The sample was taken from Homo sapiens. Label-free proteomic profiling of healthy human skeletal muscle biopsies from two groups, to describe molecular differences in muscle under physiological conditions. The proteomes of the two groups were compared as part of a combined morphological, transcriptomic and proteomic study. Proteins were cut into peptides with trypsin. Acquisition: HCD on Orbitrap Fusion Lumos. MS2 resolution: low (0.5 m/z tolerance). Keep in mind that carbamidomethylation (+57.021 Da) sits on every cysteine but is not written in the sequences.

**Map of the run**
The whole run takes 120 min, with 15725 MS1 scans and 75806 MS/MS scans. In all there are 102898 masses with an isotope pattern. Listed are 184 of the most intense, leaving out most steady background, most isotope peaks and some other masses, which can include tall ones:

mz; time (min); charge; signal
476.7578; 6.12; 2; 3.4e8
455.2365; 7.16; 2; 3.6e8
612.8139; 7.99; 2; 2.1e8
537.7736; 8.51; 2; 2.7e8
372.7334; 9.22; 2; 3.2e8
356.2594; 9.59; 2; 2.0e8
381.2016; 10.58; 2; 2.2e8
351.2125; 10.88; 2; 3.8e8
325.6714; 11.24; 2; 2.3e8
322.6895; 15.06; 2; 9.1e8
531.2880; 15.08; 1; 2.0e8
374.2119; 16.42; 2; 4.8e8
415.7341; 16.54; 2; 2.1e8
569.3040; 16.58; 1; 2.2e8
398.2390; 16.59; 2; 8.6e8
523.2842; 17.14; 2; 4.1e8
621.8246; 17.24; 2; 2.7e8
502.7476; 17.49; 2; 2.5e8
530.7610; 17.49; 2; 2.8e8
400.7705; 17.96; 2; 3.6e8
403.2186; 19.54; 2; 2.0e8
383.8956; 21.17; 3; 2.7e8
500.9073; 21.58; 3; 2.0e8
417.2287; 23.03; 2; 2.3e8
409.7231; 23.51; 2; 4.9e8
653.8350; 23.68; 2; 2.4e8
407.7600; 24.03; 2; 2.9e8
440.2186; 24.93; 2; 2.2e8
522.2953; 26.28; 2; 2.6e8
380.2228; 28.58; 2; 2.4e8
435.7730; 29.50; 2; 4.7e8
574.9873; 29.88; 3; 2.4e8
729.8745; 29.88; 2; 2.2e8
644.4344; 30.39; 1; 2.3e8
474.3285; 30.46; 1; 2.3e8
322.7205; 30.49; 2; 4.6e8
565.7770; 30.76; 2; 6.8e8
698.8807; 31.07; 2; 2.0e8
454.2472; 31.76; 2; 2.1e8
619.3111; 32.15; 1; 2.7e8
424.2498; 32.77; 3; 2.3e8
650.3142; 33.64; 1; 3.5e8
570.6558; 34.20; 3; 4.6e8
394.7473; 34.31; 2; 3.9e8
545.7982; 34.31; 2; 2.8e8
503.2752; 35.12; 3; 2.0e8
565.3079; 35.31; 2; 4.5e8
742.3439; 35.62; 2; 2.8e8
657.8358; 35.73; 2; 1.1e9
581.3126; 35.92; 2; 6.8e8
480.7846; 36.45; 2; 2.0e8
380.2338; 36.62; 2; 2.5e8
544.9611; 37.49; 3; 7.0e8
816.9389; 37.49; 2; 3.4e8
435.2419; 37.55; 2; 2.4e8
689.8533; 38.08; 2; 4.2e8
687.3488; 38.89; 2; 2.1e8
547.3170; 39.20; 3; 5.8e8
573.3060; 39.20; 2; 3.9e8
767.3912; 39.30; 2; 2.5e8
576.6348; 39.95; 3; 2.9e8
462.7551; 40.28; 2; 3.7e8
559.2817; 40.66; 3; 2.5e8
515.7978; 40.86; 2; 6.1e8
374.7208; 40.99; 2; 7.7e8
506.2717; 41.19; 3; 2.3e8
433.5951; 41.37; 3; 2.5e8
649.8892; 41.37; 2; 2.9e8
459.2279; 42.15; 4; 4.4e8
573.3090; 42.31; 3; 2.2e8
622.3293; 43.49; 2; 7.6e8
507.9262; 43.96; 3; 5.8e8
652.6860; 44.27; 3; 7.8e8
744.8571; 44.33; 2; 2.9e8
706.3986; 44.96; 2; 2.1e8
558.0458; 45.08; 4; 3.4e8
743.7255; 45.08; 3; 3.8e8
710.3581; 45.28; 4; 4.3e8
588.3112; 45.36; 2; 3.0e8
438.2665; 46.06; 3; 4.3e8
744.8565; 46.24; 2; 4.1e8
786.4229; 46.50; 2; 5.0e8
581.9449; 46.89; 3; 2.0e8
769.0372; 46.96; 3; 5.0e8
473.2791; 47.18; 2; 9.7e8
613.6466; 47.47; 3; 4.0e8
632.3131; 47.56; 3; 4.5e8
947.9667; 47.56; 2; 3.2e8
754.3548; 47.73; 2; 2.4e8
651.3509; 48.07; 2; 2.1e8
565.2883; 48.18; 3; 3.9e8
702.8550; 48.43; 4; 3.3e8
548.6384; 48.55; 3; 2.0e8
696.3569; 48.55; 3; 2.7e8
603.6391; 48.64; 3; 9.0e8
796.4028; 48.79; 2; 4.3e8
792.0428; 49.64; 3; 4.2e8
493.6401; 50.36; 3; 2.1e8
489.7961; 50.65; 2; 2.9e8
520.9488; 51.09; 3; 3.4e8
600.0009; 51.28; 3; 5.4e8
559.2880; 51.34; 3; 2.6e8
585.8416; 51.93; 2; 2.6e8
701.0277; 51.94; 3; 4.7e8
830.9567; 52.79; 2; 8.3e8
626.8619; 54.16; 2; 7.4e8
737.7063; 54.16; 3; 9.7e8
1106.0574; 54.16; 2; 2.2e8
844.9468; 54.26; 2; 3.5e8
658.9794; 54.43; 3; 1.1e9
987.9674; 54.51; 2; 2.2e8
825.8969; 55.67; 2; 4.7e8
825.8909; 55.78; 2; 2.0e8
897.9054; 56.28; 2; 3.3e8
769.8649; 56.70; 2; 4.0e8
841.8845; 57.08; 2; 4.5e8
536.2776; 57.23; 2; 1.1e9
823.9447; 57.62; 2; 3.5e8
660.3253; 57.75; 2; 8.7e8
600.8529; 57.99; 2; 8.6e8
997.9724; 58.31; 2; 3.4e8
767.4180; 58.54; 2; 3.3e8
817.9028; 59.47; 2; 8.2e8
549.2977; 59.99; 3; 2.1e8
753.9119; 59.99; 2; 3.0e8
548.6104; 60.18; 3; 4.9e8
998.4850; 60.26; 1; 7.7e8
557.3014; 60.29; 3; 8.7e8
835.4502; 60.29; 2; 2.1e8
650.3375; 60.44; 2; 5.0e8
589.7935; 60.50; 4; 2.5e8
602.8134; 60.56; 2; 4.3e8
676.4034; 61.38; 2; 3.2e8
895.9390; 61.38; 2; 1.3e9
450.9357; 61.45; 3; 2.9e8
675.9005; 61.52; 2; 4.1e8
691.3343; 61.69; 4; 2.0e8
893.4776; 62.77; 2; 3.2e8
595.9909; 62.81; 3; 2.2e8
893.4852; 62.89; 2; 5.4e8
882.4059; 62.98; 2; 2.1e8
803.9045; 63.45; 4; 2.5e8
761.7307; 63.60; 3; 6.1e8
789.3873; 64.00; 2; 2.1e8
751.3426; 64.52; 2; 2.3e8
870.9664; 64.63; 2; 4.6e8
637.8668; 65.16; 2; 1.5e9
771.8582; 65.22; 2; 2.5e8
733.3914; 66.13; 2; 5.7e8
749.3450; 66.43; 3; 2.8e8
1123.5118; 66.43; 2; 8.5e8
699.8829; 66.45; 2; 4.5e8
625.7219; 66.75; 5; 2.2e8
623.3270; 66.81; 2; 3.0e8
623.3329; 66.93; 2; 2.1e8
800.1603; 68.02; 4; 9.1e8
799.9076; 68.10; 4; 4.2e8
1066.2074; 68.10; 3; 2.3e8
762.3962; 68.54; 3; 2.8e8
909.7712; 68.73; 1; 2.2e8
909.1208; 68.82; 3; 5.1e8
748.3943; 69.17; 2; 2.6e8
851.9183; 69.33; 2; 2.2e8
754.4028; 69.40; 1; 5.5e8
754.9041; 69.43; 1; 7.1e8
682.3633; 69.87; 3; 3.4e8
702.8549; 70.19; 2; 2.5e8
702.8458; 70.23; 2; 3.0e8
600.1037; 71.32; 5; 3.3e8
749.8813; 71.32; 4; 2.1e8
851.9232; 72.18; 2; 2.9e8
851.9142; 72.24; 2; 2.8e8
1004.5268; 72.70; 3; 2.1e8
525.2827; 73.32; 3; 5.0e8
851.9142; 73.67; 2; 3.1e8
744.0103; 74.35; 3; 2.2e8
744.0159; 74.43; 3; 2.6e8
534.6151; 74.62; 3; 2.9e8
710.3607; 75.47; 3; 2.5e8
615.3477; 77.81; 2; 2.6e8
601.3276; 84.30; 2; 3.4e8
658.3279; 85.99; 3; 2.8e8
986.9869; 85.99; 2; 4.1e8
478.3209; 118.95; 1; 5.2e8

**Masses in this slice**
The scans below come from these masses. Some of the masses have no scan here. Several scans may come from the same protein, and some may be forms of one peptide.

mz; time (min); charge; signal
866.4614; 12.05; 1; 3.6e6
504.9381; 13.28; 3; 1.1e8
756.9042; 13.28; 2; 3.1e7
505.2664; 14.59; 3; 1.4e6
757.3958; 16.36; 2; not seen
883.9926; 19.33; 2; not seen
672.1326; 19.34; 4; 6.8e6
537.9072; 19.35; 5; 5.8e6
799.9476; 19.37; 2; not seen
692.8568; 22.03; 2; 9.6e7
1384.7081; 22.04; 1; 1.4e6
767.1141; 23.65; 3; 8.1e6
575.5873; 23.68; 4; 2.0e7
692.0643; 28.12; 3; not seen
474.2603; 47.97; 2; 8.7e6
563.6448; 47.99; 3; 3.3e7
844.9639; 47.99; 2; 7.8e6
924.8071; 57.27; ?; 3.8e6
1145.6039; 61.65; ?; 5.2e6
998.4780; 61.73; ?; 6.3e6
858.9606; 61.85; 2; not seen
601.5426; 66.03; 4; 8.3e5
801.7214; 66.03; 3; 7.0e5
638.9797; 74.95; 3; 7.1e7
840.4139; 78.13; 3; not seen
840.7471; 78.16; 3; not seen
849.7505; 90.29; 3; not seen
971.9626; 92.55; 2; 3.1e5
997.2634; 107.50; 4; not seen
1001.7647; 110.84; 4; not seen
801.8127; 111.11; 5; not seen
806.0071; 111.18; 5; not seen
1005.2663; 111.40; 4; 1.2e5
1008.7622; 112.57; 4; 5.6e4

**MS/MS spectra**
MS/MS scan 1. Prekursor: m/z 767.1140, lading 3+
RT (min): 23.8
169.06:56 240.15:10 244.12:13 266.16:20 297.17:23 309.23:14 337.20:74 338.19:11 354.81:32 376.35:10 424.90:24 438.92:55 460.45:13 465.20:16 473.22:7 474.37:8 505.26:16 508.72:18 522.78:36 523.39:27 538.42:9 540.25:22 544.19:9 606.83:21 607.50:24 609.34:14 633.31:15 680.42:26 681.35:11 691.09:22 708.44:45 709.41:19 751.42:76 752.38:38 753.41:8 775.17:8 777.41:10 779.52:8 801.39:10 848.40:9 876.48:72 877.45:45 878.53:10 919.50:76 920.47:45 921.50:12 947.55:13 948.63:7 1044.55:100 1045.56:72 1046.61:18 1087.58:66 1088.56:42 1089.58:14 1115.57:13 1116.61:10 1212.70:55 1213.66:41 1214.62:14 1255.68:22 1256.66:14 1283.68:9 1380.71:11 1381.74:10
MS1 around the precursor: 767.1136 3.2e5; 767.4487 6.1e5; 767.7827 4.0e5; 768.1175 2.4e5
Sequences that fit:
* KPVAAAAAAPAPAPAPAPAPAPAKPK 99%
Source protein: Myosin light chain 1/3, skeletal muscle isoform (MYL1, P05976)
Peak assignments:
244.12  y2 +PK
540.25  y5 +PAK
708.44  y7 +PA
354.81  y7²⁺
779.52  y8 +A
876.48  y9 +P
438.92  y9²⁺
947.55  y10 +A
474.37  y10²⁺
1044.55  y11 +P
522.78  y11²⁺
1115.57  y12 +A
1212.70  y13 +P
606.83  y13²⁺
1283.68  y14 +A
1380.71  y15 +P
691.09  y15²⁺
775.17  y17²⁺ +PA
538.42  b6
609.34  b7 +A
680.42  b8 +A
751.42  b9 +A
376.35  b9²⁺
848.40  b10 +P
424.90  b10²⁺
919.50  b11 +A
460.45  b11²⁺
508.72  b12²⁺ +P
1087.58  b13 +A
544.19  b13²⁺
1255.68  b15 +PA
297.17  a3
681.35  b8 isotope
709.41  y7 isotope
752.38  b9 isotope
877.45  y9 isotope
920.47  b11 isotope
948.63  y10 isotope
1045.56  y11 isotope
1088.56  b13 isotope
1116.61  y12 isotope
1213.66  y13 isotope
1256.66  b15 isotope
1381.74  y15 isotope

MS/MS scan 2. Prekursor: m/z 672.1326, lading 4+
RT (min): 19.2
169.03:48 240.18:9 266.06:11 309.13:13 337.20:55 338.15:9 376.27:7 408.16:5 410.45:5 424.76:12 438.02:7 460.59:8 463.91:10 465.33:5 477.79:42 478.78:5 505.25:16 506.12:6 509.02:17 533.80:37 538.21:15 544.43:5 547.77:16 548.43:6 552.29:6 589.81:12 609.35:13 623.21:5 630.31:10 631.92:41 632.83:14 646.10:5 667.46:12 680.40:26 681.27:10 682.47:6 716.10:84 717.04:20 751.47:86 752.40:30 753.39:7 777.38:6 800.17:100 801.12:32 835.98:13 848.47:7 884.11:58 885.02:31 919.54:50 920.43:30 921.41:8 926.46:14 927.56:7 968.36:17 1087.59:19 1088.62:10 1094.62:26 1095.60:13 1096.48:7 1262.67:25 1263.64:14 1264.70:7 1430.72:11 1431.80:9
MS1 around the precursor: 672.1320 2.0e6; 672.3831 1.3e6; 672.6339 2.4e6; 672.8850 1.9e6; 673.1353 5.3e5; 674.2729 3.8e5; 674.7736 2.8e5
Relative to scan 1, the neutral mass is about 386.18 Da heavier. Recurring here: scan 1's b8, b9²⁺, b10, b10²⁺, b11²⁺, b12²⁺, b13 and b13²⁺. Moved by the same mass, divided by the ion's charge: scan 1's y2 to 630.31 (y5 here), y5 to 926.46 (y8 here), y7 to 1094.62 (y10 here), y7²⁺ to 547.77 (y10²⁺ here), y9 to 1262.67 (y12 here).
Sequences that fit:
* KPVAAAAAAPAPAPAPAPAPAPAKPKEEK 99%
Source protein: Myosin light chain 1/3, skeletal muscle isoform (MYL1, P05976)
Peak assignments:
630.31  y5
926.46  y8 +PAK
463.91  y8²⁺
1094.62  y10 +PA
547.77  y10²⁺
1262.67  y12 +PA
631.92  y12²⁺
667.46  y13²⁺ +A
1430.72  y14 +P
716.10  y14²⁺
477.79  y14³⁺
800.17  y16²⁺ +PA
533.80  y16³⁺
884.11  y18²⁺ +PA
589.81  y18³⁺
968.36  y20²⁺ +PA
538.21  b6
609.35  b7 +A
680.40  b8 +A
376.27  b9²⁺ +A
848.47  b10 +P
424.76  b10²⁺
460.59  b11²⁺ +A
509.02  b12²⁺ +P
1087.59  b13 +A
544.43  b13²⁺
751.47  b9 or y15²⁺
919.54  b11 or y19²⁺
681.27  b8 isotope
927.56  y8 isotope
1088.62  b13 isotope
1095.60  y10 isotope
1263.64  y12 isotope
1431.80  y14 isotope

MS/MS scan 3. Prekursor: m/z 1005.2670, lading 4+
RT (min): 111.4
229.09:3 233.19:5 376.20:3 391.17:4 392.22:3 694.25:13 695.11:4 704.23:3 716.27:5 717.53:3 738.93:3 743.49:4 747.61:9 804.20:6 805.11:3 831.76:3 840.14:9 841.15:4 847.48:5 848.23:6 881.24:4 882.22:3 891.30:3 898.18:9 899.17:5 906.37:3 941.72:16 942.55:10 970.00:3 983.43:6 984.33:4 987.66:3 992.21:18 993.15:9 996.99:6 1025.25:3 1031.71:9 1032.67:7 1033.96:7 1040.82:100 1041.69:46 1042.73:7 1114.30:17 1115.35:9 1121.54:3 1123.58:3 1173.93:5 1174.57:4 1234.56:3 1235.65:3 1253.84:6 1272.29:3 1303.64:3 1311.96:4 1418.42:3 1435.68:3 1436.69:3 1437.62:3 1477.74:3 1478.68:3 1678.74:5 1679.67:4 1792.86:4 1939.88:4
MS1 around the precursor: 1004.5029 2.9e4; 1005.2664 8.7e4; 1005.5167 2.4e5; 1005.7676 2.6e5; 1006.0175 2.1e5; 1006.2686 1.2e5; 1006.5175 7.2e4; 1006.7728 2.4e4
Sequences that fit:
* LFDQFFGEHLLESDLFPTSTSLSPFYLR(+14.02)PPSFLR 80%
* anything else 20%
Source protein: Alpha-crystallin B chain (CRYAB, P02511), if the peptide is right
Peak assignments:
716.27  y6
747.61  y12²⁺
804.20  y13²⁺ +L
847.48  y14²⁺ +S
898.18  y15²⁺ +T
941.72  y16²⁺ +S
992.21  y17²⁺ +T
1040.82  y18²⁺ +P
694.25  y18³⁺
1114.30  y19²⁺ +F
891.30  y23³⁺
376.20  b3 +LFD
1121.54  b9
1234.56  b10 +L
738.93  b12²⁺ +LE
1678.74  b14 +SD
840.14  b14²⁺
970.00  b16²⁺ +LF
1031.71  y18-H2O²⁺
233.19  a2
1679.67  b14 isotope

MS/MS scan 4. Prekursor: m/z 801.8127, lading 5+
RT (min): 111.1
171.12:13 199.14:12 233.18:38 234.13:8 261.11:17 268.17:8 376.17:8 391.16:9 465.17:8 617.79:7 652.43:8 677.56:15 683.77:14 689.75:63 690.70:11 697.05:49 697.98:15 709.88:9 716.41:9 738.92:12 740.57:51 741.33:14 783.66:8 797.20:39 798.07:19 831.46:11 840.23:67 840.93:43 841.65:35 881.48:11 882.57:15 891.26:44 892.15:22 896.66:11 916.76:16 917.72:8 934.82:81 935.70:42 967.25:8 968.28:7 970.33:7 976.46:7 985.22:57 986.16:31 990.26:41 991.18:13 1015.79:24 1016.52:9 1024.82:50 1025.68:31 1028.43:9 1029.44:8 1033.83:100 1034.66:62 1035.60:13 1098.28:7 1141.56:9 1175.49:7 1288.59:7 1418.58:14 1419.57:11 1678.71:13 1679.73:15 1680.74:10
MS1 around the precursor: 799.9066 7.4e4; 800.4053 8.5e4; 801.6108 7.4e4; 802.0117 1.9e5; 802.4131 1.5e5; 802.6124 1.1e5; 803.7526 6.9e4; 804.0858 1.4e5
Sequences that fit:
* LFDQFFGEHLLESDLFPTSTSLSPFYLRPPSFLR at M+1 90%
Source protein: Alpha-crystallin B chain (CRYAB, P02511)
Peak assignments:
716.41  y6
697.05  y11²⁺
740.57  y12²⁺ +S
1679.73  y14 +SL
891.26  y15²⁺ +T
1033.83  y18²⁺ +PTS
261.11  b2 +LF
376.17  b3 +D
617.79  b10²⁺
738.92  b12²⁺ +LE
1678.71  b14 +SD
896.66  b15²⁺ +L
970.33  b16²⁺ +F
233.18  a2
840.23  y14²⁺ or b14²⁺
967.25  b8-NH3 or y8-H2O
985.22  y8 or y17²⁺
1680.74  y14 isotope

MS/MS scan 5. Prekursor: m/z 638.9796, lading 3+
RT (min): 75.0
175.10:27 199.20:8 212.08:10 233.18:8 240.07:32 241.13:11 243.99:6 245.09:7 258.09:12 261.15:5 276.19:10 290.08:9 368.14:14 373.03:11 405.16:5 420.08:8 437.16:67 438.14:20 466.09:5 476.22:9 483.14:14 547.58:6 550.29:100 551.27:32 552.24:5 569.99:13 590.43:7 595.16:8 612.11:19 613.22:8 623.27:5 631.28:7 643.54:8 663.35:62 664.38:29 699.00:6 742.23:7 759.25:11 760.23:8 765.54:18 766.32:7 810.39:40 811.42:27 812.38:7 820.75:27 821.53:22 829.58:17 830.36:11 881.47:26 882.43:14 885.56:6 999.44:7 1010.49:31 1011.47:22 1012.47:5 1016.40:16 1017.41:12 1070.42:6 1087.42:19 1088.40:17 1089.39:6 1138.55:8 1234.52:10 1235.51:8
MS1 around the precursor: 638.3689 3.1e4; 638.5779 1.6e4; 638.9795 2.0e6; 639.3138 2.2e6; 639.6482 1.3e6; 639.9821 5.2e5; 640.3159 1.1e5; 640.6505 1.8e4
Sequences that fit:
* EQQDEFKEAFLLFDR 99%
Source protein: Myosin light chain 1/3, skeletal muscle isoform (MYL1, P05976)
Peak assignments:
175.10  y1 +R
290.08  y2 +D
437.16  y3 +F
550.29  y4 +L
663.35  y5 +L
810.39  y6 +F
881.47  y7 +A
1010.49  y8 +E
1138.55  y9 +K
569.99  y9²⁺
643.54  y10²⁺ +F
765.54  y12²⁺ +DE
829.58  y13²⁺ +Q
258.09  b2 +EQ
420.08  y3-NH3
699.00  y11-H2O²⁺
240.07  b2-H2O
368.14  b3-H2O
483.14  b4-H2O
612.11  b5-H2O
759.25  b6-H2O
1016.40  b8-H2O
1087.42  b9-H2O
1234.52  b10-H2O
438.14  y3 isotope
551.27  y4 isotope
664.38  y5 isotope
811.42  y6 isotope
882.43  y7 isotope
1011.47  y8 isotope
1017.41  b8-H2O isotope

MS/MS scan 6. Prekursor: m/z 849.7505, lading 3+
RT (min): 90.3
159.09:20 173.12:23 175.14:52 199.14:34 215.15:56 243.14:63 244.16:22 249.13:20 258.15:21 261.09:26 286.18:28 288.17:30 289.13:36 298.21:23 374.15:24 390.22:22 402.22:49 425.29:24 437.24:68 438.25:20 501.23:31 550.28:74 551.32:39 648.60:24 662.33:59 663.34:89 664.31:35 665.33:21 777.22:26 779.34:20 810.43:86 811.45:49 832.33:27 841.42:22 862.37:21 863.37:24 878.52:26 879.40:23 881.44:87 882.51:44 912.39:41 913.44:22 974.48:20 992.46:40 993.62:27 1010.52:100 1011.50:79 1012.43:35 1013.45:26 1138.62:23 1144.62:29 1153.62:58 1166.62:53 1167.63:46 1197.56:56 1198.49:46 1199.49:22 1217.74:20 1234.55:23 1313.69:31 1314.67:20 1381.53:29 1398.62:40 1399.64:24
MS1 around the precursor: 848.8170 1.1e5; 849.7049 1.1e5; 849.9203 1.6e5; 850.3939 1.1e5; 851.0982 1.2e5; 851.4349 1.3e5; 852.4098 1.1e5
Compared with scan 5, the neutral mass is about 632.31 Da heavier. Shared peaks include that scan's y1, y3, y4, y5, y6, y7 and y8.
Sequences that fit:
* IEFSKEQQDEFK(+27.99)EAFLLFDR 90%
Source protein: Myosin light chain 1/3, skeletal muscle isoform (MYL1, P05976)
Peak assignments:
175.14  y1 +R
437.24  y3 +FD
550.28  y4 +L
663.34  y5 +L
810.43  y6 +F
881.44  y7 +A
1010.52  y8 +E
1166.62  y9 +K(+27.99)
1313.69  y10 +F
779.34  y12²⁺ +DE
1217.74  y19²⁺
243.14  b2 +IE
390.22  b3 +F
862.37  b7
1234.55  b10 +QDE
1381.53  b11 +F
215.15  a2
648.60  y15³⁺ or y10-H2O²⁺
438.25  y3 isotope
664.31  y5 isotope
811.45  y6 isotope
882.51  y7 isotope
1011.50  y8 isotope
1167.63  y9 isotope
1314.67  y10 isotope

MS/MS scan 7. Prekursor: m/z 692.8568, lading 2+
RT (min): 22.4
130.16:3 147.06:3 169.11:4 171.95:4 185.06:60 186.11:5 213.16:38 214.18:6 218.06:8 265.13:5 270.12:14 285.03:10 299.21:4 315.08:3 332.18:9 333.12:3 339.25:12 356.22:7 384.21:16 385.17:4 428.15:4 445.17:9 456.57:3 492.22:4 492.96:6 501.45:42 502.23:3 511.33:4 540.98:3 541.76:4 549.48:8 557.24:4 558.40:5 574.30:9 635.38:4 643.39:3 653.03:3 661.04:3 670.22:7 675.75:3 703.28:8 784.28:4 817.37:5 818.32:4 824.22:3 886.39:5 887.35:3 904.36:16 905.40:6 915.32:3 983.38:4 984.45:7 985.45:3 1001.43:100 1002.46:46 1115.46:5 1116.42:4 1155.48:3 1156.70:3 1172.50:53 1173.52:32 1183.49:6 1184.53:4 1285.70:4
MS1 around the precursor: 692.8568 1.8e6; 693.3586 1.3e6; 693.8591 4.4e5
Sequences that fit:
* VLGNPSNEELNAK 99%
Source protein: Myosin light chain 1/3, skeletal muscle isoform (MYL1, P05976)
Peak assignments:
147.06  y1 +K
218.06  y2 +A
332.18  y3 +N
445.17  y4 +L
574.30  y5 +E
703.28  y6 +E
817.37  y7 +N
904.36  y8 +S
1001.43  y9 +P
501.45  y9²⁺
1115.46  y10 +N
558.40  y10²⁺
1172.50  y11 +G
1285.70  y12 +L
643.39  y12²⁺
213.16  b2 +VL
270.12  b3 +G
384.21  b4 +N
315.08  y3-NH3
428.15  y4-NH3
557.24  y5-NH3
886.39  y8-H2O
983.38  y9-H2O
984.45  y9-NH3
1155.48  y11-NH3
185.06  a2
356.22  a4
385.17  b4 isotope
905.40  y8 isotope
985.45  y9-NH3 isotope
1002.46  y9 isotope
1116.42  y10 isotope
1173.52  y11 isotope

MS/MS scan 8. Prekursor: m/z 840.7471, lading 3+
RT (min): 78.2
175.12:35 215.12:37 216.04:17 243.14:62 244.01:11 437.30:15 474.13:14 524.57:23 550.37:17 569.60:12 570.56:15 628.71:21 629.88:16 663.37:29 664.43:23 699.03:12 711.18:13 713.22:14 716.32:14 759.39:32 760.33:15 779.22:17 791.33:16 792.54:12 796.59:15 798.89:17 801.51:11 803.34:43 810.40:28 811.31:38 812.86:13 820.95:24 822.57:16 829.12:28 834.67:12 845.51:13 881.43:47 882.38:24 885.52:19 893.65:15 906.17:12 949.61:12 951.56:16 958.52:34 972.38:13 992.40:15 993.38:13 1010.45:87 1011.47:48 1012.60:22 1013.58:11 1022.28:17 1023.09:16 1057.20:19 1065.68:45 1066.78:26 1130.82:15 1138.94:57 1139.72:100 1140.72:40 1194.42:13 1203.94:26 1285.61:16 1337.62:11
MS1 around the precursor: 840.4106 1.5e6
Against scan 6, this peptide measures about 27.01 Da lighter. Recurring here: that scan's b2, y1, y3, y4, y5, y6, y7 and y8. Shifted by that mass, divided by the ion's charge: that scan's y19²⁺ to 1203.94.
Sequences that fit:
* IEFSKEQ(+0.98)QDEFKEAFLLFDR 60%
* IEFSKEQQ(+0.98)DEFKEAFLLFDR 30%
The fragments leave the site open.
Source protein: Myosin light chain 1/3, skeletal muscle isoform (MYL1, P05976)
Peak assignments (top candidate):
175.12  y1 +R
437.30  y3 +FD
550.37  y4 +L
663.37  y5 +L
810.40  y6 +F
881.43  y7 +A
1010.45  y8 +E
1285.61  y10 +FK
958.52  y15²⁺
711.18  y17³⁺ +SK
1139.72  y18²⁺ +F
1203.94  y19²⁺ +E
803.34  y19³⁺
243.14  b2 +IE
699.03  y11-H2O²⁺
949.61  y15-H2O²⁺
1057.20  y17-H2O²⁺
716.32  b6-H2O
811.31  b13-H2O²⁺
215.12  a2
882.38  y7 isotope
1011.47  y8 isotope

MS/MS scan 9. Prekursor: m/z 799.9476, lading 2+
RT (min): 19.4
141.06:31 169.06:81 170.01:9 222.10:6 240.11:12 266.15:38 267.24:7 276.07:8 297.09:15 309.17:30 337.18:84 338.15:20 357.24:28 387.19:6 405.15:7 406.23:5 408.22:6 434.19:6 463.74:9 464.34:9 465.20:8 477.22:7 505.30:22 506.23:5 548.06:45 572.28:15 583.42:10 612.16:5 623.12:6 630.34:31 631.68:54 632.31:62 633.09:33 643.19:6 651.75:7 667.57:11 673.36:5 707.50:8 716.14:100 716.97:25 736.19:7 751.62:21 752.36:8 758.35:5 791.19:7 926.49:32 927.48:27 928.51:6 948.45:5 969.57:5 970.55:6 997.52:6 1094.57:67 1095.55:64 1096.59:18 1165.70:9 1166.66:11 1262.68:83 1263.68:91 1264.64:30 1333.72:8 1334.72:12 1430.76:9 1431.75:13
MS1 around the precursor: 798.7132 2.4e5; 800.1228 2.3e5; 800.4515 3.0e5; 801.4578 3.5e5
Against scan 2, the neutral mass is about 1086.62 Da lighter. Shared peaks include that scan's y8²⁺, y10, y10²⁺, y12, y12²⁺, y13²⁺, y14 and y14²⁺.
Sequences that fit:
* PAPAPAPAPAKPKEEK 99%
Source protein: Myosin light chain 1/3, skeletal muscle isoform (MYL1, P05976)
Peak assignments:
276.07  y2 +EK
405.15  y3 +E
630.34  y5 +PK
758.35  y6 +K
926.49  y8 +PA
463.74  y8²⁺
997.52  y9 +A
1094.57  y10 +P
548.06  y10²⁺
1165.70  y11 +A
583.42  y11²⁺
1262.68  y12 +P
632.31  y12²⁺
1333.72  y13 +A
667.57  y13²⁺
1430.76  y14 +P
716.14  y14²⁺
751.62  y15²⁺ +A
169.06  b2 +PA
266.15  b3 +P
337.18  b4 +A
434.19  b5 +P
505.30  b6 +A
673.36  b8 +PA
969.57  b11 +PAK
387.19  y3-H2O
752.36  b9-H2O
141.06  a2
309.17  a4
477.22  a6
1166.66  a13
506.23  b6 isotope

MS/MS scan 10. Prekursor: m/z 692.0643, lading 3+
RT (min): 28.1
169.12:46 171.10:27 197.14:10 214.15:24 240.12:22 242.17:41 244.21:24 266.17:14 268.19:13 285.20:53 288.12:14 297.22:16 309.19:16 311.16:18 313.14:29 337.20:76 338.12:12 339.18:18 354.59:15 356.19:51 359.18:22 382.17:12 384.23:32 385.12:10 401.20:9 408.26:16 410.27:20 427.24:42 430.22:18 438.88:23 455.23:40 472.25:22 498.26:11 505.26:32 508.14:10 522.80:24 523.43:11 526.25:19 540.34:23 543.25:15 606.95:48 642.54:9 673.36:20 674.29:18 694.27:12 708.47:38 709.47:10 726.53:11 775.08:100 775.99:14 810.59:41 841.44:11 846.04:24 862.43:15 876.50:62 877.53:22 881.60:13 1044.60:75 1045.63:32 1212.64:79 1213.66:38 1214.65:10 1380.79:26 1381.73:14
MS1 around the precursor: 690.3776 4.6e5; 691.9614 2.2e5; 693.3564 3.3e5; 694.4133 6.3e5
Compared with scan 1, the neutral mass is about 225.15 Da lighter. Recurring here: that scan's y9, y9²⁺, y11, y11²⁺, y13, y13²⁺, y15 and y17²⁺. Moved by the same mass: scan 1's b6 to 313.14 (b4 here), b7 to 384.23 (b5 here), b8 to 455.23 (b6 here), b9 to 526.25 (b7 here), b11 to 694.27 (b9 here).
Sequences that fit:
* VAAAAAAPAPAPAPAPAPAPAKPK 99%
Source protein: Myosin light chain 1/3, skeletal muscle isoform (MYL1, P05976)
Peak assignments:
244.21  y2 +PK
540.34  y5 +PAK
708.47  y7 +PA
876.50  y9 +PA
438.88  y9²⁺
1044.60  y11 +PA
522.80  y11²⁺
1212.64  y13 +PA
606.95  y13²⁺
642.54  y14²⁺ +A
1380.79  y15 +P
726.53  y16²⁺ +A
775.08  y17²⁺ +P
810.59  y18²⁺ +A
846.04  y19²⁺ +A
881.60  y20²⁺ +A
171.10  b2 +VA
242.17  b3 +A
313.14  b4 +A
384.23  b5 +A
455.23  b6 +A
526.25  b7 +A
694.27  b9 +PA
862.43  b11 +PA
214.15  a3
285.20  a4
356.19  a5
427.24  a6
498.26  a7
385.12  b5 isotope
709.47  y7 isotope
877.53  y9 isotope
1045.63  y11 isotope
1213.66  y13 isotope
1381.73  y15 isotope

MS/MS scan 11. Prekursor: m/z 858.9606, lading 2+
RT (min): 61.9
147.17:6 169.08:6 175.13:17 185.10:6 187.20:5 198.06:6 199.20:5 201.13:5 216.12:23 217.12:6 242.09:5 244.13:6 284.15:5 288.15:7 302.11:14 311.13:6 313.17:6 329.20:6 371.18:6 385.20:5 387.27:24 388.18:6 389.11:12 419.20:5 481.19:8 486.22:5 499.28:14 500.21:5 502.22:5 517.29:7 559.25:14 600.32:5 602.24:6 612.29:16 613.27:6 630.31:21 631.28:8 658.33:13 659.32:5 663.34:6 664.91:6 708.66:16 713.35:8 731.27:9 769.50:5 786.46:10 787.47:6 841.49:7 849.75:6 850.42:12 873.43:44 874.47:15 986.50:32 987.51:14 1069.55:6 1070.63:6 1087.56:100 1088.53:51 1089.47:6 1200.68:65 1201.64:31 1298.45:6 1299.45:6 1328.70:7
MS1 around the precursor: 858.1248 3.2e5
Sequences that fit:
* (+27.99)-TGDSKITLSQVGDVLR 90%
Source protein: Myosin light chain 1/3, skeletal muscle isoform (MYL1, P05976)
Peak assignments:
175.13  y1 +R
288.15  y2 +L
387.27  y3 +V
502.22  y4 +D
559.25  y5 +G
658.33  y6 +V
786.46  y7 +Q
873.43  y8 +S
986.50  y9 +L
1087.56  y10 +T
1200.68  y11 +I
1328.70  y12 +K
664.91  y12²⁺
708.66  y13²⁺ +S
187.20  b2 +(+27.99)-TG
302.11  b3 +D
389.11  b4 +S
517.29  b5 +K
630.31  b6 +I
731.27  b7 +T
1069.55  y10-H2O
1070.63  y10-NH3
169.08  b2-H2O
284.15  b3-H2O
371.18  b4-H2O
499.28  b5-H2O
612.29  b6-H2O
713.35  b7-H2O
602.24  a6
388.18  y3 isotope
631.28  b6 isotope
659.32  y6 isotope
787.47  y7 isotope
874.47  y8 isotope
987.51  y9 isotope
1088.53  y10 isotope
1201.64  y11 isotope

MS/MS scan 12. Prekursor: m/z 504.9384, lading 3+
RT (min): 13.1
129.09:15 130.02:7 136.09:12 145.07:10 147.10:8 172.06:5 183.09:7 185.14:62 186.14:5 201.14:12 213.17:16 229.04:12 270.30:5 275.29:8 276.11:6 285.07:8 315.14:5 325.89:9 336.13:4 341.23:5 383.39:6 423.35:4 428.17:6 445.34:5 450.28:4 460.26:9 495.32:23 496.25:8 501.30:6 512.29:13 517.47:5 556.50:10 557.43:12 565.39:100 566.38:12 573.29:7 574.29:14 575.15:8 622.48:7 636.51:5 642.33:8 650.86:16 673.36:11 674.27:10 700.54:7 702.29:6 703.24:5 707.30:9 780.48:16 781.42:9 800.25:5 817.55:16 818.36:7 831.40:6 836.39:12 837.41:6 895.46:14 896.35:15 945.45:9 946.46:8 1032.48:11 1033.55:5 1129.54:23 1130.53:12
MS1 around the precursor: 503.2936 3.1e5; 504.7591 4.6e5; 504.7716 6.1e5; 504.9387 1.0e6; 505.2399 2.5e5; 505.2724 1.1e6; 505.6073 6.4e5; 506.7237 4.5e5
Against scan 7, this peptide measures about 128.09 Da heavier. The peaks in common include that scan's b2, b3 and y1. Shifted by that mass: that scan's y3 to 460.26 (y4 here), y4 to 573.29 (y5 here), y5 to 702.29 (y6 here), y6 to 831.40 (y7 here), y7 to 945.45 (y8 here).
Sequences that fit:
* VLGNPSNEELNAKK 99%
Source protein: Myosin light chain 1/3, skeletal muscle isoform (MYL1, P05976)
Peak assignments:
147.10  y1 +K
275.29  y2 +K
460.26  y4 +NA
573.29  y5 +L
702.29  y6 +E
831.40  y7 +E
945.45  y8 +N
1032.48  y9 +S
1129.54  y10 +P
565.39  y10²⁺
622.48  y11²⁺ +N
650.86  y12²⁺ +G
707.30  y13²⁺ +L
213.17  b2 +VL
270.30  b3 +G
129.09  y1-H2O
185.14  a2
556.50  y10-H2O²⁺ or y5-NH3
1033.55  y9 isotope
1130.53  y10 isotope

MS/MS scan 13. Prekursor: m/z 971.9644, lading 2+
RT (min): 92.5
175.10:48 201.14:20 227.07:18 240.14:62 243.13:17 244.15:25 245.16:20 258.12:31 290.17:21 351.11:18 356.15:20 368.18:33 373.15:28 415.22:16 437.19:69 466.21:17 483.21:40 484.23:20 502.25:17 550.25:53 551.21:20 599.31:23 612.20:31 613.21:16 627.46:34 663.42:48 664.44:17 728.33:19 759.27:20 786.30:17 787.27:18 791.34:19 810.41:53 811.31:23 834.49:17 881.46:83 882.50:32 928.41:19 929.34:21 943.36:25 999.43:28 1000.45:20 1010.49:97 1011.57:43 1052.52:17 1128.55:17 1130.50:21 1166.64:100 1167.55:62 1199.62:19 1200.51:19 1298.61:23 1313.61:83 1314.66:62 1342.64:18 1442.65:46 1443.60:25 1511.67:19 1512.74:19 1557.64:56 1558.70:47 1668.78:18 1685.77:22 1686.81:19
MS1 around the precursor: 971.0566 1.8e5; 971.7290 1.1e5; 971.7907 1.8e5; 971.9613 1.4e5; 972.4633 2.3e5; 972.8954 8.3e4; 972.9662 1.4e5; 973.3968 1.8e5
Against scan 5, this peptide measures about 28.00 Da heavier. Recurring here: scan 5's y1, y2, y3, y4, y5, y6, y7 and y8. Shifted by that mass: that scan's y9 to 1166.64.
Sequences that fit:
* EQQDEFK(+27.99)EAFLLFDR 90%
Source protein: Myosin light chain 1/3, skeletal muscle isoform (MYL1, P05976)
Peak assignments:
175.10  y1 +R
290.17  y2 +D
437.19  y3 +F
550.25  y4 +L
663.42  y5 +L
810.41  y6 +F
881.46  y7 +A
1010.49  y8 +E
1166.64  y9 +K(+27.99)
1313.61  y10 +F
1442.65  y11 +E
1557.64  y12 +D
1685.77  y13 +Q
258.12  b2 +EQ
1668.78  y13-NH3
834.49  y13-H2O²⁺
240.14  b2-H2O
368.18  b3-H2O
483.21  b4-H2O
612.20  b5-H2O
759.27  b6-H2O
551.21  y4 isotope
664.44  y5 isotope
811.31  y6 isotope
882.50  y7 isotope
1011.57  y8 isotope
1167.55  y9 isotope
1314.66  y10 isotope
1443.60  y11 isotope
1558.70  y12 isotope
1686.81  y13 isotope

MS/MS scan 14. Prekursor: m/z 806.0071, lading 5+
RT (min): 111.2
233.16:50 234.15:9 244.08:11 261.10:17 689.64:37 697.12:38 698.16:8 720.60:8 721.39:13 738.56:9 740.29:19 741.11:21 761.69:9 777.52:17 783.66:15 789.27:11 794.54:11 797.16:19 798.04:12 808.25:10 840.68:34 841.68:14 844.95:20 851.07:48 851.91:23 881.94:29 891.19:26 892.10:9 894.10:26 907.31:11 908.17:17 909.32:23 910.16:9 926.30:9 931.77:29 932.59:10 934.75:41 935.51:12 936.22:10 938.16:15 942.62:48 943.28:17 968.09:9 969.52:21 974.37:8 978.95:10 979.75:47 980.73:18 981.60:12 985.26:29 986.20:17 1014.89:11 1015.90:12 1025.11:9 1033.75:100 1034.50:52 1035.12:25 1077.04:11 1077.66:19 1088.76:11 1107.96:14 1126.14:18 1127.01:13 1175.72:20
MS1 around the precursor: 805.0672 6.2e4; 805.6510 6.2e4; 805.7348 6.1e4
Sequences that fit:
* LFDQFFGEHLLESDLFPTSTSLSPFYLRPPSFLR + a sodium ion in place of a proton (+21.982 Da) (site open) 90%
Source protein: Alpha-crystallin B chain (CRYAB, P02511)
Peak assignments:
697.12  y11²⁺
797.16  y13²⁺ +LS
840.68  y14²⁺ +S
891.19  y15²⁺ +T
934.75  y16²⁺ +S
985.26  y17²⁺ +T
1033.75  y18²⁺ +P
689.64  y18³⁺
738.56  y19³⁺ +F
894.10  y23³⁺
931.77  y24³⁺ +L
969.52  y25³⁺ +L
1077.04  y28³⁺ +GEH
1126.14  y29³⁺ +F
261.10  b2 +LF
851.07  b14²⁺
233.16  a2

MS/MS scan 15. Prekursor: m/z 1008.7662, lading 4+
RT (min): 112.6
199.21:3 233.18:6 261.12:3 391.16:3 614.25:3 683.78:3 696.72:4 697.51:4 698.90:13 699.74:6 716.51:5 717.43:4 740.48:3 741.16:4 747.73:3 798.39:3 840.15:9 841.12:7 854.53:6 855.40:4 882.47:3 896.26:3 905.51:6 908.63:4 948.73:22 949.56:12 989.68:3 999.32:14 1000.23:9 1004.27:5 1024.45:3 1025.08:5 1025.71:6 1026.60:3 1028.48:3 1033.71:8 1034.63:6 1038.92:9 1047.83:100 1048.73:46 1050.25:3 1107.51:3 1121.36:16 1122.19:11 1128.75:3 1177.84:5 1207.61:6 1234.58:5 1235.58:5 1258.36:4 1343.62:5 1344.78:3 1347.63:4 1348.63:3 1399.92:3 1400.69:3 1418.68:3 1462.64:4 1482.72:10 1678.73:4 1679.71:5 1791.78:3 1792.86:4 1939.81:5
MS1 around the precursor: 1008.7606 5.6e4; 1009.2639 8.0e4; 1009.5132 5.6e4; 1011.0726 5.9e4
Sequences that fit:
* LFDQFFGEHLLESDLFPTSTS(+27.99)LSPFYLRPPSFLR 25%
* LFDQFFGEHLLESDLFPTS(+27.99)TSLSPFYLRPPSFLR 10%
* anything else 65%
The fragments leave the site open.
Source protein: Alpha-crystallin B chain (CRYAB, P02511), if the peptide is right
Peak assignments (top candidate):
716.51  y6
740.48  y12²⁺
948.73  y16²⁺
999.32  y17²⁺ +T
1047.83  y18²⁺ +P
698.90  y18³⁺
1177.84  y20²⁺ +LF
1399.92  y24²⁺
261.12  b2 +LF
798.39  b6
1234.58  b10
1347.63  b11 +L
1678.73  b14 +ESD
840.15  b14²⁺
1791.78  b15 +L
233.18  a2
1038.92  y18-H2O²⁺ or y18-NH3²⁺
1121.36  y19²⁺ or b9
1235.58  b10 isotope
1348.63  b11 isotope

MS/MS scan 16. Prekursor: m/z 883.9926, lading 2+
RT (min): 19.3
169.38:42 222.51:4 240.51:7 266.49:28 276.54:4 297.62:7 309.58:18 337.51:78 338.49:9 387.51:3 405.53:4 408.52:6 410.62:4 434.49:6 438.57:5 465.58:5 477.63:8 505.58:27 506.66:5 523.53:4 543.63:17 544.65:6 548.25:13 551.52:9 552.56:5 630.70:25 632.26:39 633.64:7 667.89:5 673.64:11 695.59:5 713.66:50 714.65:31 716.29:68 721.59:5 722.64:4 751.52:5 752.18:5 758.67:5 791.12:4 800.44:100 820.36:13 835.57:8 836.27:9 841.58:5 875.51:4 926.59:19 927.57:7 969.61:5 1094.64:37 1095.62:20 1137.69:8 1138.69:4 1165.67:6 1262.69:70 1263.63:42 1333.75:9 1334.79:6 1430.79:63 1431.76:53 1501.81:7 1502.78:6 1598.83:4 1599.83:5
Relative to scan 9, this peptide measures about 168.09 Da heavier. The peaks in common include scan 9's y8, y10, y10²⁺, y12, y12²⁺, y13, y14 and y14²⁺. Shifted by that mass, divided by the ion's charge: that scan's b11 to 1137.69 (b13 here), y15²⁺ to 835.57 (y17²⁺ here).
Sequences that fit:
* PAPAPAPAPAPAKPKEEK 99%
Source protein: Myosin light chain 1/3, skeletal muscle isoform (MYL1, P05976)
Peak assignments:
276.54  y2 +EK
405.53  y3 +E
630.70  y5 +PK
758.67  y6 +K
926.59  y8 +PA
1094.64  y10 +PA
548.25  y10²⁺
1262.69  y12 +PA
632.26  y12²⁺
1333.75  y13 +A
1430.79  y14 +P
716.29  y14²⁺
800.44  y16²⁺ +PA
835.57  y17²⁺ +A
169.38  b2 +PA
266.49  b3 +P
337.51  b4 +A
434.49  b5 +P
505.58  b6 +A
673.64  b8 +PA
841.58  b10 +PA
1137.69  b13 +PAK
387.51  y3-H2O
309.58  a4
477.63  a6
506.66  b6 isotope
927.57  y8 isotope
1095.62  y10 isotope
1138.69  b13 isotope
1263.63  y12 isotope
1334.79  y13 isotope
1431.76  y14 isotope

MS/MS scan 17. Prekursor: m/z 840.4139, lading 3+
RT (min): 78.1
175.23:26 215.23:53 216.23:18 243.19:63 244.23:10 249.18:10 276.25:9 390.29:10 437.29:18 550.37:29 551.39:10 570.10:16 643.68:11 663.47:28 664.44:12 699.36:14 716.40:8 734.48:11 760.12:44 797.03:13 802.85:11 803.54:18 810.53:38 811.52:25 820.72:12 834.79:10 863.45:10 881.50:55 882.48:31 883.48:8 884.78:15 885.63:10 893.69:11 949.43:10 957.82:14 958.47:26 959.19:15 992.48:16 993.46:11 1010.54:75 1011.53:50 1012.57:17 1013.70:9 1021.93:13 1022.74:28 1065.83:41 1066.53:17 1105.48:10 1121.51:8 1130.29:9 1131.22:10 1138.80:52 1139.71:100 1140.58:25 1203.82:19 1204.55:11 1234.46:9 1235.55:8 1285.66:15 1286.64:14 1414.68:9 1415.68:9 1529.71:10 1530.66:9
Relative to scan 6, the neutral mass is about 28.01 Da lighter. The peaks in common include scan 6's b3, y1, y3, y4, y5, y6, y7 and y8. Moved by the same mass, divided by the ion's charge: scan 6's y9 to 1138.80, y10 to 1285.66, y19²⁺ to 1203.82.
Sequences that fit:
* IEFSKEQQDEFKEAFLLFDR 90%
Source protein: Myosin light chain 1/3, skeletal muscle isoform (MYL1, P05976)
Peak assignments:
175.23  y1 +R
437.29  y3 +FD
550.37  y4 +L
663.47  y5 +L
810.53  y6 +F
881.50  y7 +A
1010.54  y8 +E
1138.80  y9 +K
570.10  y9²⁺
1285.66  y10 +F
643.68  y10²⁺
1414.68  y11 +E
1529.71  y12 +D
893.69  y14²⁺ +QQ
1065.83  y17²⁺ +SKE
760.12  y18³⁺ +F
1203.82  y19²⁺ +E
802.85  y19³⁺
243.19  b2 +IE
390.29  b3 +F
734.48  b6 +SKE
1105.48  b9 +QQD
863.45  y7-H2O
1121.51  y9-NH3
1130.29  y18-H2O²⁺
716.40  b6-H2O
215.23  a2
834.79  p-H2O³⁺
551.39  y4 isotope
664.44  y5 isotope
811.52  y6 isotope
882.48  y7 isotope
1011.53  y8 isotope
1286.64  y10 isotope
1415.68  y11 isotope
1530.66  y12 isotope

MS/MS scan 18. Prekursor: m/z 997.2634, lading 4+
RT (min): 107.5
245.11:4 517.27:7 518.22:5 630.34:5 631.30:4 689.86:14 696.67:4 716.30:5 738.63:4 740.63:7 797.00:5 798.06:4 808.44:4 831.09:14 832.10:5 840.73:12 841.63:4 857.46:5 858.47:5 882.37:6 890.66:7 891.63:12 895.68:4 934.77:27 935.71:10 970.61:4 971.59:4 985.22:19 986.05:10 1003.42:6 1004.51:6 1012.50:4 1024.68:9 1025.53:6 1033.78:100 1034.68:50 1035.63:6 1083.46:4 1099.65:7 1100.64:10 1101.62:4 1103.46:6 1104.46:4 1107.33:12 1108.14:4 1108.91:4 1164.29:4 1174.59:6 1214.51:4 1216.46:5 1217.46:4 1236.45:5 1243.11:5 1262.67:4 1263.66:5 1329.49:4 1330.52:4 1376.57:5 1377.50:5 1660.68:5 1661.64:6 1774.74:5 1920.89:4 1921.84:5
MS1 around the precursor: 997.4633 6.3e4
Sequences that fit:
* LFDQFFGEHLLESD(-18.01)LFPTSTSLSPFYLRPPSFLR 15%
* LFD(-18.01)QFFGEHLLESDLFPTSTSLSPFYLRPPSFLR 10%
* LFDQFFGEHLLES(-18.01)DLFPTSTSLSPFYLRPPSFLR 5%
* LFDQFFGE(-18.01)HLLESDLFPTSTSLSPFYLRPPSFLR 5%
* anything else 65%
The fragments leave the site open.
Source protein: Alpha-crystallin B chain (CRYAB, P02511), if the peptide is right
Peak assignments (top candidate):
716.30  y6
740.63  y12²⁺
797.00  y13²⁺ +L
840.73  y14²⁺ +S
934.77  y16²⁺ +ST
985.22  y17²⁺ +T
1033.78  y18²⁺ +P
689.86  y18³⁺
1107.33  y19²⁺ +F
1660.68  b14
831.09  b14²⁺
1920.89  b16 +LF
1024.68  y18-H2O²⁺
1661.64  b14 isotope
1921.84  b16 isotope

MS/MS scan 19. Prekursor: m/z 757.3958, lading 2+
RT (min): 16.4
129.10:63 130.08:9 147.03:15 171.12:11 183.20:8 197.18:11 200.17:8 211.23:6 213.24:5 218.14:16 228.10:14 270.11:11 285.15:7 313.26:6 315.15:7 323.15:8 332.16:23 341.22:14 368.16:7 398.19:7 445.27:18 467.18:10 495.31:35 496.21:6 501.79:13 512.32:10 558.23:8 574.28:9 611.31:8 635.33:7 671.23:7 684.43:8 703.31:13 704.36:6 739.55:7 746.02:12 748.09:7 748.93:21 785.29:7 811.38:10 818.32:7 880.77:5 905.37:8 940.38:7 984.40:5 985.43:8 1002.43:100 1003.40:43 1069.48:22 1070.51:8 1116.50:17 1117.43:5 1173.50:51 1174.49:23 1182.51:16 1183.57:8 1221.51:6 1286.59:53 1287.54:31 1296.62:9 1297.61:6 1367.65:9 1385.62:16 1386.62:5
Relative to scan 7, this peptide measures about 129.08 Da heavier. The peaks in common include that scan's y1, y2, y3, y4, y5, y6 and y9²⁺.
Sequences that fit:
* KVLGNPSN(+0.98)EELNAK 99%
Source protein: Myosin light chain 1/3, skeletal muscle isoform (MYL1, P05976)
Peak assignments:
147.03  y1 +K
218.14  y2 +A
332.16  y3 +N
445.27  y4 +L
574.28  y5 +E
703.31  y6 +E
818.32  y7 +N(+0.98)
905.37  y8 +S
1002.43  y9 +P
501.79  y9²⁺
1116.50  y10 +N
1173.50  y11 +G
1286.59  y12 +L
1385.62  y13 +V
228.10  b2 +KV
341.22  b3 +L
398.19  b4 +G
512.32  b5 +N
811.38  b8 +PSN(+0.98)
940.38  b9 +E
1069.48  b10 +E
1182.51  b11 +L
1296.62  b12 +N
1367.65  b13 +A
129.10  y1-H2O
315.15  y3-NH3
984.40  y9-H2O
985.43  y9-NH3
211.23  b2-NH3
323.15  b3-H2O
495.31  b5-NH3
200.17  a2
313.26  a3
684.43  b13²⁺ or y13-H2O²⁺
496.21  b5-NH3 isotope
704.36  y6 isotope
1003.40  y9 isotope
1070.51  b10 isotope
1117.43  y10 isotope
1174.49  y11 isotope
1183.57  b11 isotope
1287.54  y12 isotope
1297.61  b12 isotope
1386.62  y13 isotope

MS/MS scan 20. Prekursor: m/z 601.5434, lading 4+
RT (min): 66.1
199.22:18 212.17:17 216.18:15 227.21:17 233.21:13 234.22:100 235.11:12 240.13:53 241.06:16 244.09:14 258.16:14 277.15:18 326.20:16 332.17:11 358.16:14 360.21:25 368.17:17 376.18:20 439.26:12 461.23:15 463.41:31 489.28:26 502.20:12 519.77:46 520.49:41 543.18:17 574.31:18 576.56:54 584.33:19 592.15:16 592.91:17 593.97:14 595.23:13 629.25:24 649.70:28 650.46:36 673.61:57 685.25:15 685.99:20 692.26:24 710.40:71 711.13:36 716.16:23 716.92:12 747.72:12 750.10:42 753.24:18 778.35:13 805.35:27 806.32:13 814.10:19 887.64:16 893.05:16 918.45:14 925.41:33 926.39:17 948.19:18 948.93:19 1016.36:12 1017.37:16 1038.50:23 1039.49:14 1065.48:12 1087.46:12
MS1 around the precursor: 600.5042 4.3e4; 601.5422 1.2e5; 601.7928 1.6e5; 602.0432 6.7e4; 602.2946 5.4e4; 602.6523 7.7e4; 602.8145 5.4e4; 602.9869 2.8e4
Against scan 5, this peptide measures about 488.23 Da heavier. The peaks in common include that scan's b2. Shifted by that mass, divided by the ion's charge: scan 5's y2 to 778.35 (y7 here), y3 to 925.41 (y8 here), y4 to 1038.50 (y9 here), y9²⁺ to 814.10 (y14²⁺ here), y10²⁺ to 887.64 (y15²⁺ here).
Sequences that fit:
* EQQDEFKEAFLLFDRTGDSK 99%
Source protein: Myosin light chain 1/3, skeletal muscle isoform (MYL1, P05976)
Peak assignments:
234.22  y2 +SK
778.35  y7
925.41  y8 +F
463.41  y8²⁺
1038.50  y9 +L
519.77  y9²⁺
576.56  y10²⁺ +L
649.70  y11²⁺ +F
685.25  y12²⁺ +A
750.10  y13²⁺ +E
814.10  y14²⁺ +K
543.18  y14³⁺
887.64  y15²⁺ +F
592.15  y15³⁺
673.61  y17³⁺ +DE
716.16  y18³⁺ +Q
258.16  b2 +EQ
948.93  b15²⁺
216.18  y2-H2O
489.28  y5-H2O
240.13  b2-H2O
368.17  b3-H2O
1016.36  b8-H2O
1017.37  b8-NH3
1087.46  b9-H2O
358.16  a3
332.17  y3-NH3 or y6²⁺
926.39  y8 isotope
1039.49  y9 isotope

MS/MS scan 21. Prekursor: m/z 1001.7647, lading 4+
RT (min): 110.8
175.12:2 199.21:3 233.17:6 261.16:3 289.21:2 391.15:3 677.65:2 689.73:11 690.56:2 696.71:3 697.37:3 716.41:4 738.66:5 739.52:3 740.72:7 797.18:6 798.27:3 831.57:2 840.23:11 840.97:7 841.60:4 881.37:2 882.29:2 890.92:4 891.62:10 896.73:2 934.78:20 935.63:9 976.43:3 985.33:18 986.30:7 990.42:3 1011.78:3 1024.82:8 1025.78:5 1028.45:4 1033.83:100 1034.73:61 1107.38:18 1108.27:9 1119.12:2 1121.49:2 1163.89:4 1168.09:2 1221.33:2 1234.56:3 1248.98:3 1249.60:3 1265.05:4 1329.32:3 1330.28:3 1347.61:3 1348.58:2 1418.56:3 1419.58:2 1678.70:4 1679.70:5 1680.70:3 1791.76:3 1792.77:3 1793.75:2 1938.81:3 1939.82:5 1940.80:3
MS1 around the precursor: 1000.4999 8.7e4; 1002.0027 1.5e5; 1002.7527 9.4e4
Relative to scan 14, this peptide measures about 21.97 Da lighter. Recurring here: that scan's b2, y15²⁺, y16²⁺, y18²⁺ and y18³⁺.
Sequences that fit:
* LFDQFFGEHLLESDLFPTSTSLSPFYLRPPSFLR 99%
Source protein: Alpha-crystallin B chain (CRYAB, P02511)
Peak assignments:
175.12  y1 +R
716.41  y6
1679.70  y14
890.92  y15²⁺ +T
934.78  y16²⁺ +S
1033.83  y18²⁺ +PT
689.73  y18³⁺
1107.38  y19²⁺ +F
1221.33  y21²⁺ +DL
261.16  b2 +LF
1121.49  b9
1234.56  b10 +L
1347.61  b11 +L
1678.70  b14 +ESD
1791.76  b15 +L
1938.81  b16 +F
233.17  a2
840.23  b14²⁺ or y14²⁺
985.33  y8 or y17²⁺
1348.58  b11 isotope
1680.70  y14 isotope
1792.77  b15 isotope

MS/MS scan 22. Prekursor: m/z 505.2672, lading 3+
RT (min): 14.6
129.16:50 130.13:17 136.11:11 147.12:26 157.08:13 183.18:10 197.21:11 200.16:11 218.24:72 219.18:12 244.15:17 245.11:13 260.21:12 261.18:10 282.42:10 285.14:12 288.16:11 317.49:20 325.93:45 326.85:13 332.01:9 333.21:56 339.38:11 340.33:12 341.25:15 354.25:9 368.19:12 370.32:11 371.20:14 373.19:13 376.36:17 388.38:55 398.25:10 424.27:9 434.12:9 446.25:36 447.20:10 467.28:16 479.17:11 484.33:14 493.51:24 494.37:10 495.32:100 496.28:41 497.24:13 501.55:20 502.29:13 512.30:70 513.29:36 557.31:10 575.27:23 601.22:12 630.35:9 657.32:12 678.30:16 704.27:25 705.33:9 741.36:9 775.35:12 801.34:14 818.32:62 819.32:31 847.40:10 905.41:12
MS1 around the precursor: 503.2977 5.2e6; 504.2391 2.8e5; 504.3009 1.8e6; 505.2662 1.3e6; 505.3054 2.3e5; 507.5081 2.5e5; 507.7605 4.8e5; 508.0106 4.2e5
Same neutral mass as scan 19, at another charge, but 2 min earlier. A modification may sit on another residue here, which would move the fragments between the two sites. Recurring here: scan 19's b3, b4, b5, y1, y2, y7 and y8.
Sequences that fit:
* KVLGNPSNEELN(+0.98)AK 99%
Source protein: Myosin light chain 1/3, skeletal muscle isoform (MYL1, P05976)
Peak assignments:
147.12  y1 +K
218.24  y2 +A
333.21  y3 +N(+0.98)
446.25  y4 +L
575.27  y5 +E
288.16  y5²⁺
704.27  y6 +E
818.32  y7 +N
905.41  y8 +S
341.25  b3 +KVL
398.25  b4 +G
512.30  b5 +N
129.16  y1-H2O
557.31  y5-H2O
495.32  b5-NH3
484.33  a5
200.16  a2 or y2-H2O
447.20  y4 isotope
496.28  b5-NH3 isotope
705.33  y6 isotope
819.32  y7 isotope

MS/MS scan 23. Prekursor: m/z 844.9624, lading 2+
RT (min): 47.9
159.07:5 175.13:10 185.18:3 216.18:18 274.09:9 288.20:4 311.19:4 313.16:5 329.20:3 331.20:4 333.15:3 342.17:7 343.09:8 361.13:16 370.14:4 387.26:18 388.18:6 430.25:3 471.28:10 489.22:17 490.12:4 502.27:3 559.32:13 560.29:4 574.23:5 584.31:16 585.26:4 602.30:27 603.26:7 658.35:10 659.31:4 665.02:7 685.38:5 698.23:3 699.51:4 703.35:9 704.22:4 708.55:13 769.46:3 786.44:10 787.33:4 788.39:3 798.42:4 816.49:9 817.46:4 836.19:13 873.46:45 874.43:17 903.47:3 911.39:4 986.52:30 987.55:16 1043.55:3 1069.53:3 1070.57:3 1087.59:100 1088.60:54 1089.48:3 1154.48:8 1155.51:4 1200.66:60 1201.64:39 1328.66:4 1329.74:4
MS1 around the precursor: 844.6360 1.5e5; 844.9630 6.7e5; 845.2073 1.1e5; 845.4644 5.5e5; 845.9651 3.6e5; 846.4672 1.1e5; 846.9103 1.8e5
Against scan 11, the neutral mass is about 28.00 Da lighter. Recurring here: that scan's y7, y8, y9, y10, y11, y12, y12²⁺ and y13²⁺. Shifted by that mass: scan 11's b2 to 159.07, b3 to 274.09, b4 to 361.13, b5 to 489.22, b6 to 602.30.
Sequences that fit:
* TGDSKITLSQVGDVLR 99%
Source protein: Myosin light chain 1/3, skeletal muscle isoform (MYL1, P05976)
Peak assignments:
175.13  y1 +R
288.20  y2 +L
387.26  y3 +V
502.27  y4 +D
559.32  y5 +G
658.35  y6 +V
786.44  y7 +Q
873.46  y8 +S
986.52  y9 +L
1087.59  y10 +T
1200.66  y11 +I
1328.66  y12 +K
665.02  y12²⁺
708.55  y13²⁺ +S
159.07  b2 +TG
274.09  b3 +D
361.13  b4 +S
489.22  b5 +K
602.30  b6 +I
703.35  b7 +T
816.49  b8 +L
903.47  b9 +S
370.14  y3-NH3
769.46  y7-NH3
1069.53  y10-H2O
343.09  b4-H2O
471.28  b5-H2O
584.31  b6-H2O
685.38  b7-H2O
798.42  b8-H2O
333.15  a4
574.23  a6
836.19  p-H2O²⁺
388.18  y3 isotope
490.12  b5 isotope
560.29  y5 isotope
603.26  b6 isotope
659.31  y6 isotope
704.22  b7 isotope
787.33  y7 isotope
817.46  b8 isotope
874.43  y8 isotope
987.55  y9 isotope
1088.60  y10 isotope
1201.64  y11 isotope
1329.74  y12 isotope

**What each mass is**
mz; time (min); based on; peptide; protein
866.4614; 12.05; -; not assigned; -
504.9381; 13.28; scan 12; VLGNPSNEELNAKK; MYL1
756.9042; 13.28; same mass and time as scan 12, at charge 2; VLGNPSNEELNAKK; MYL1
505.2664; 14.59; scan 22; KVLGNPSNEELN(+0.98)AK; MYL1
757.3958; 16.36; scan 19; KVLGNPSN(+0.98)EELNAK; MYL1
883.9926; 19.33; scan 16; PAPAPAPAPAPAKPKEEK; MYL1
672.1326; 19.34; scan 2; KPVAAAAAAPAPAPAPAPAPAPAKPKEEK; MYL1
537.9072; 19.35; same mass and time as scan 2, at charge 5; KPVAAAAAAPAPAPAPAPAPAPAKPKEEK; MYL1
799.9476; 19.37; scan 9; PAPAPAPAPAKPKEEK; MYL1
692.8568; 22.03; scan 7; VLGNPSNEELNAK; MYL1
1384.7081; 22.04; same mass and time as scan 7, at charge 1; VLGNPSNEELNAK; MYL1
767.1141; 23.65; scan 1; KPVAAAAAAPAPAPAPAPAPAPAKPK; MYL1
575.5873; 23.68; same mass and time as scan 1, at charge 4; KPVAAAAAAPAPAPAPAPAPAPAKPK; MYL1
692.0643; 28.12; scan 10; VAAAAAAPAPAPAPAPAPAPAKPK; MYL1
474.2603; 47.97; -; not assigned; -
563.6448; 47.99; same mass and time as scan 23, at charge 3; TGDSKITLSQVGDVLR; MYL1
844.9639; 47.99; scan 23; TGDSKITLSQVGDVLR; MYL1
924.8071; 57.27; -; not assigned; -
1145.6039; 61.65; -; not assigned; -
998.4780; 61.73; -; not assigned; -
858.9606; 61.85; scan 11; (+27.99)-TGDSKITLSQVGDVLR; MYL1
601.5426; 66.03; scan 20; EQQDEFKEAFLLFDRTGDSK; MYL1
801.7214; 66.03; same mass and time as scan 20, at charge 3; EQQDEFKEAFLLFDRTGDSK; MYL1
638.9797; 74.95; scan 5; EQQDEFKEAFLLFDR; MYL1
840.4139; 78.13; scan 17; IEFSKEQQDEFKEAFLLFDR; MYL1
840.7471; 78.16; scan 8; IEFSKEQ(+0.98)QDEFKEAFLLFDR (site uncertain); MYL1
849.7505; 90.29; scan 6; IEFSKEQQDEFK(+27.99)EAFLLFDR; MYL1
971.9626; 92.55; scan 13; EQQDEFK(+27.99)EAFLLFDR; MYL1
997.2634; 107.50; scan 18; LFDQFFGEHLLESD(-18.01)LFPTSTSLSPFYLRPPSFLR (only a guess); CRYAB, if the peptide is right
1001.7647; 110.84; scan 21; LFDQFFGEHLLESDLFPTSTSLSPFYLRPPSFLR; CRYAB
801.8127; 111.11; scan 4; LFDQFFGEHLLESDLFPTSTSLSPFYLRPPSFLR at M+1; CRYAB
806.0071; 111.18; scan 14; LFDQFFGEHLLESDLFPTSTSLSPFYLRPPSFLR with a sodium ion in place of a proton (+21.982 Da); the site is not settled; CRYAB
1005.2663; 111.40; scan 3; LFDQFFGEHLLESDLFPTSTSLSPFYLR(+14.02)PPSFLR (uncertain); CRYAB, if the peptide is right
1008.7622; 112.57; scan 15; LFDQFFGEHLLESDLFPTSTS(+27.99)LSPFYLRPPSFLR (only a guess); CRYAB, if the peptide is right

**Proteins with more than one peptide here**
- Scans 1, 2, 5, 6, 7, 8, 9, 10, 11, 12, 13, 16, 17, 19, 20, 22 and 23: 12 peptides of Myosin light chain 1/3, skeletal muscle isoform (MYL1, P05976). These scans cover residues 9-37, 45-80 and 93-107 of its 194 residues.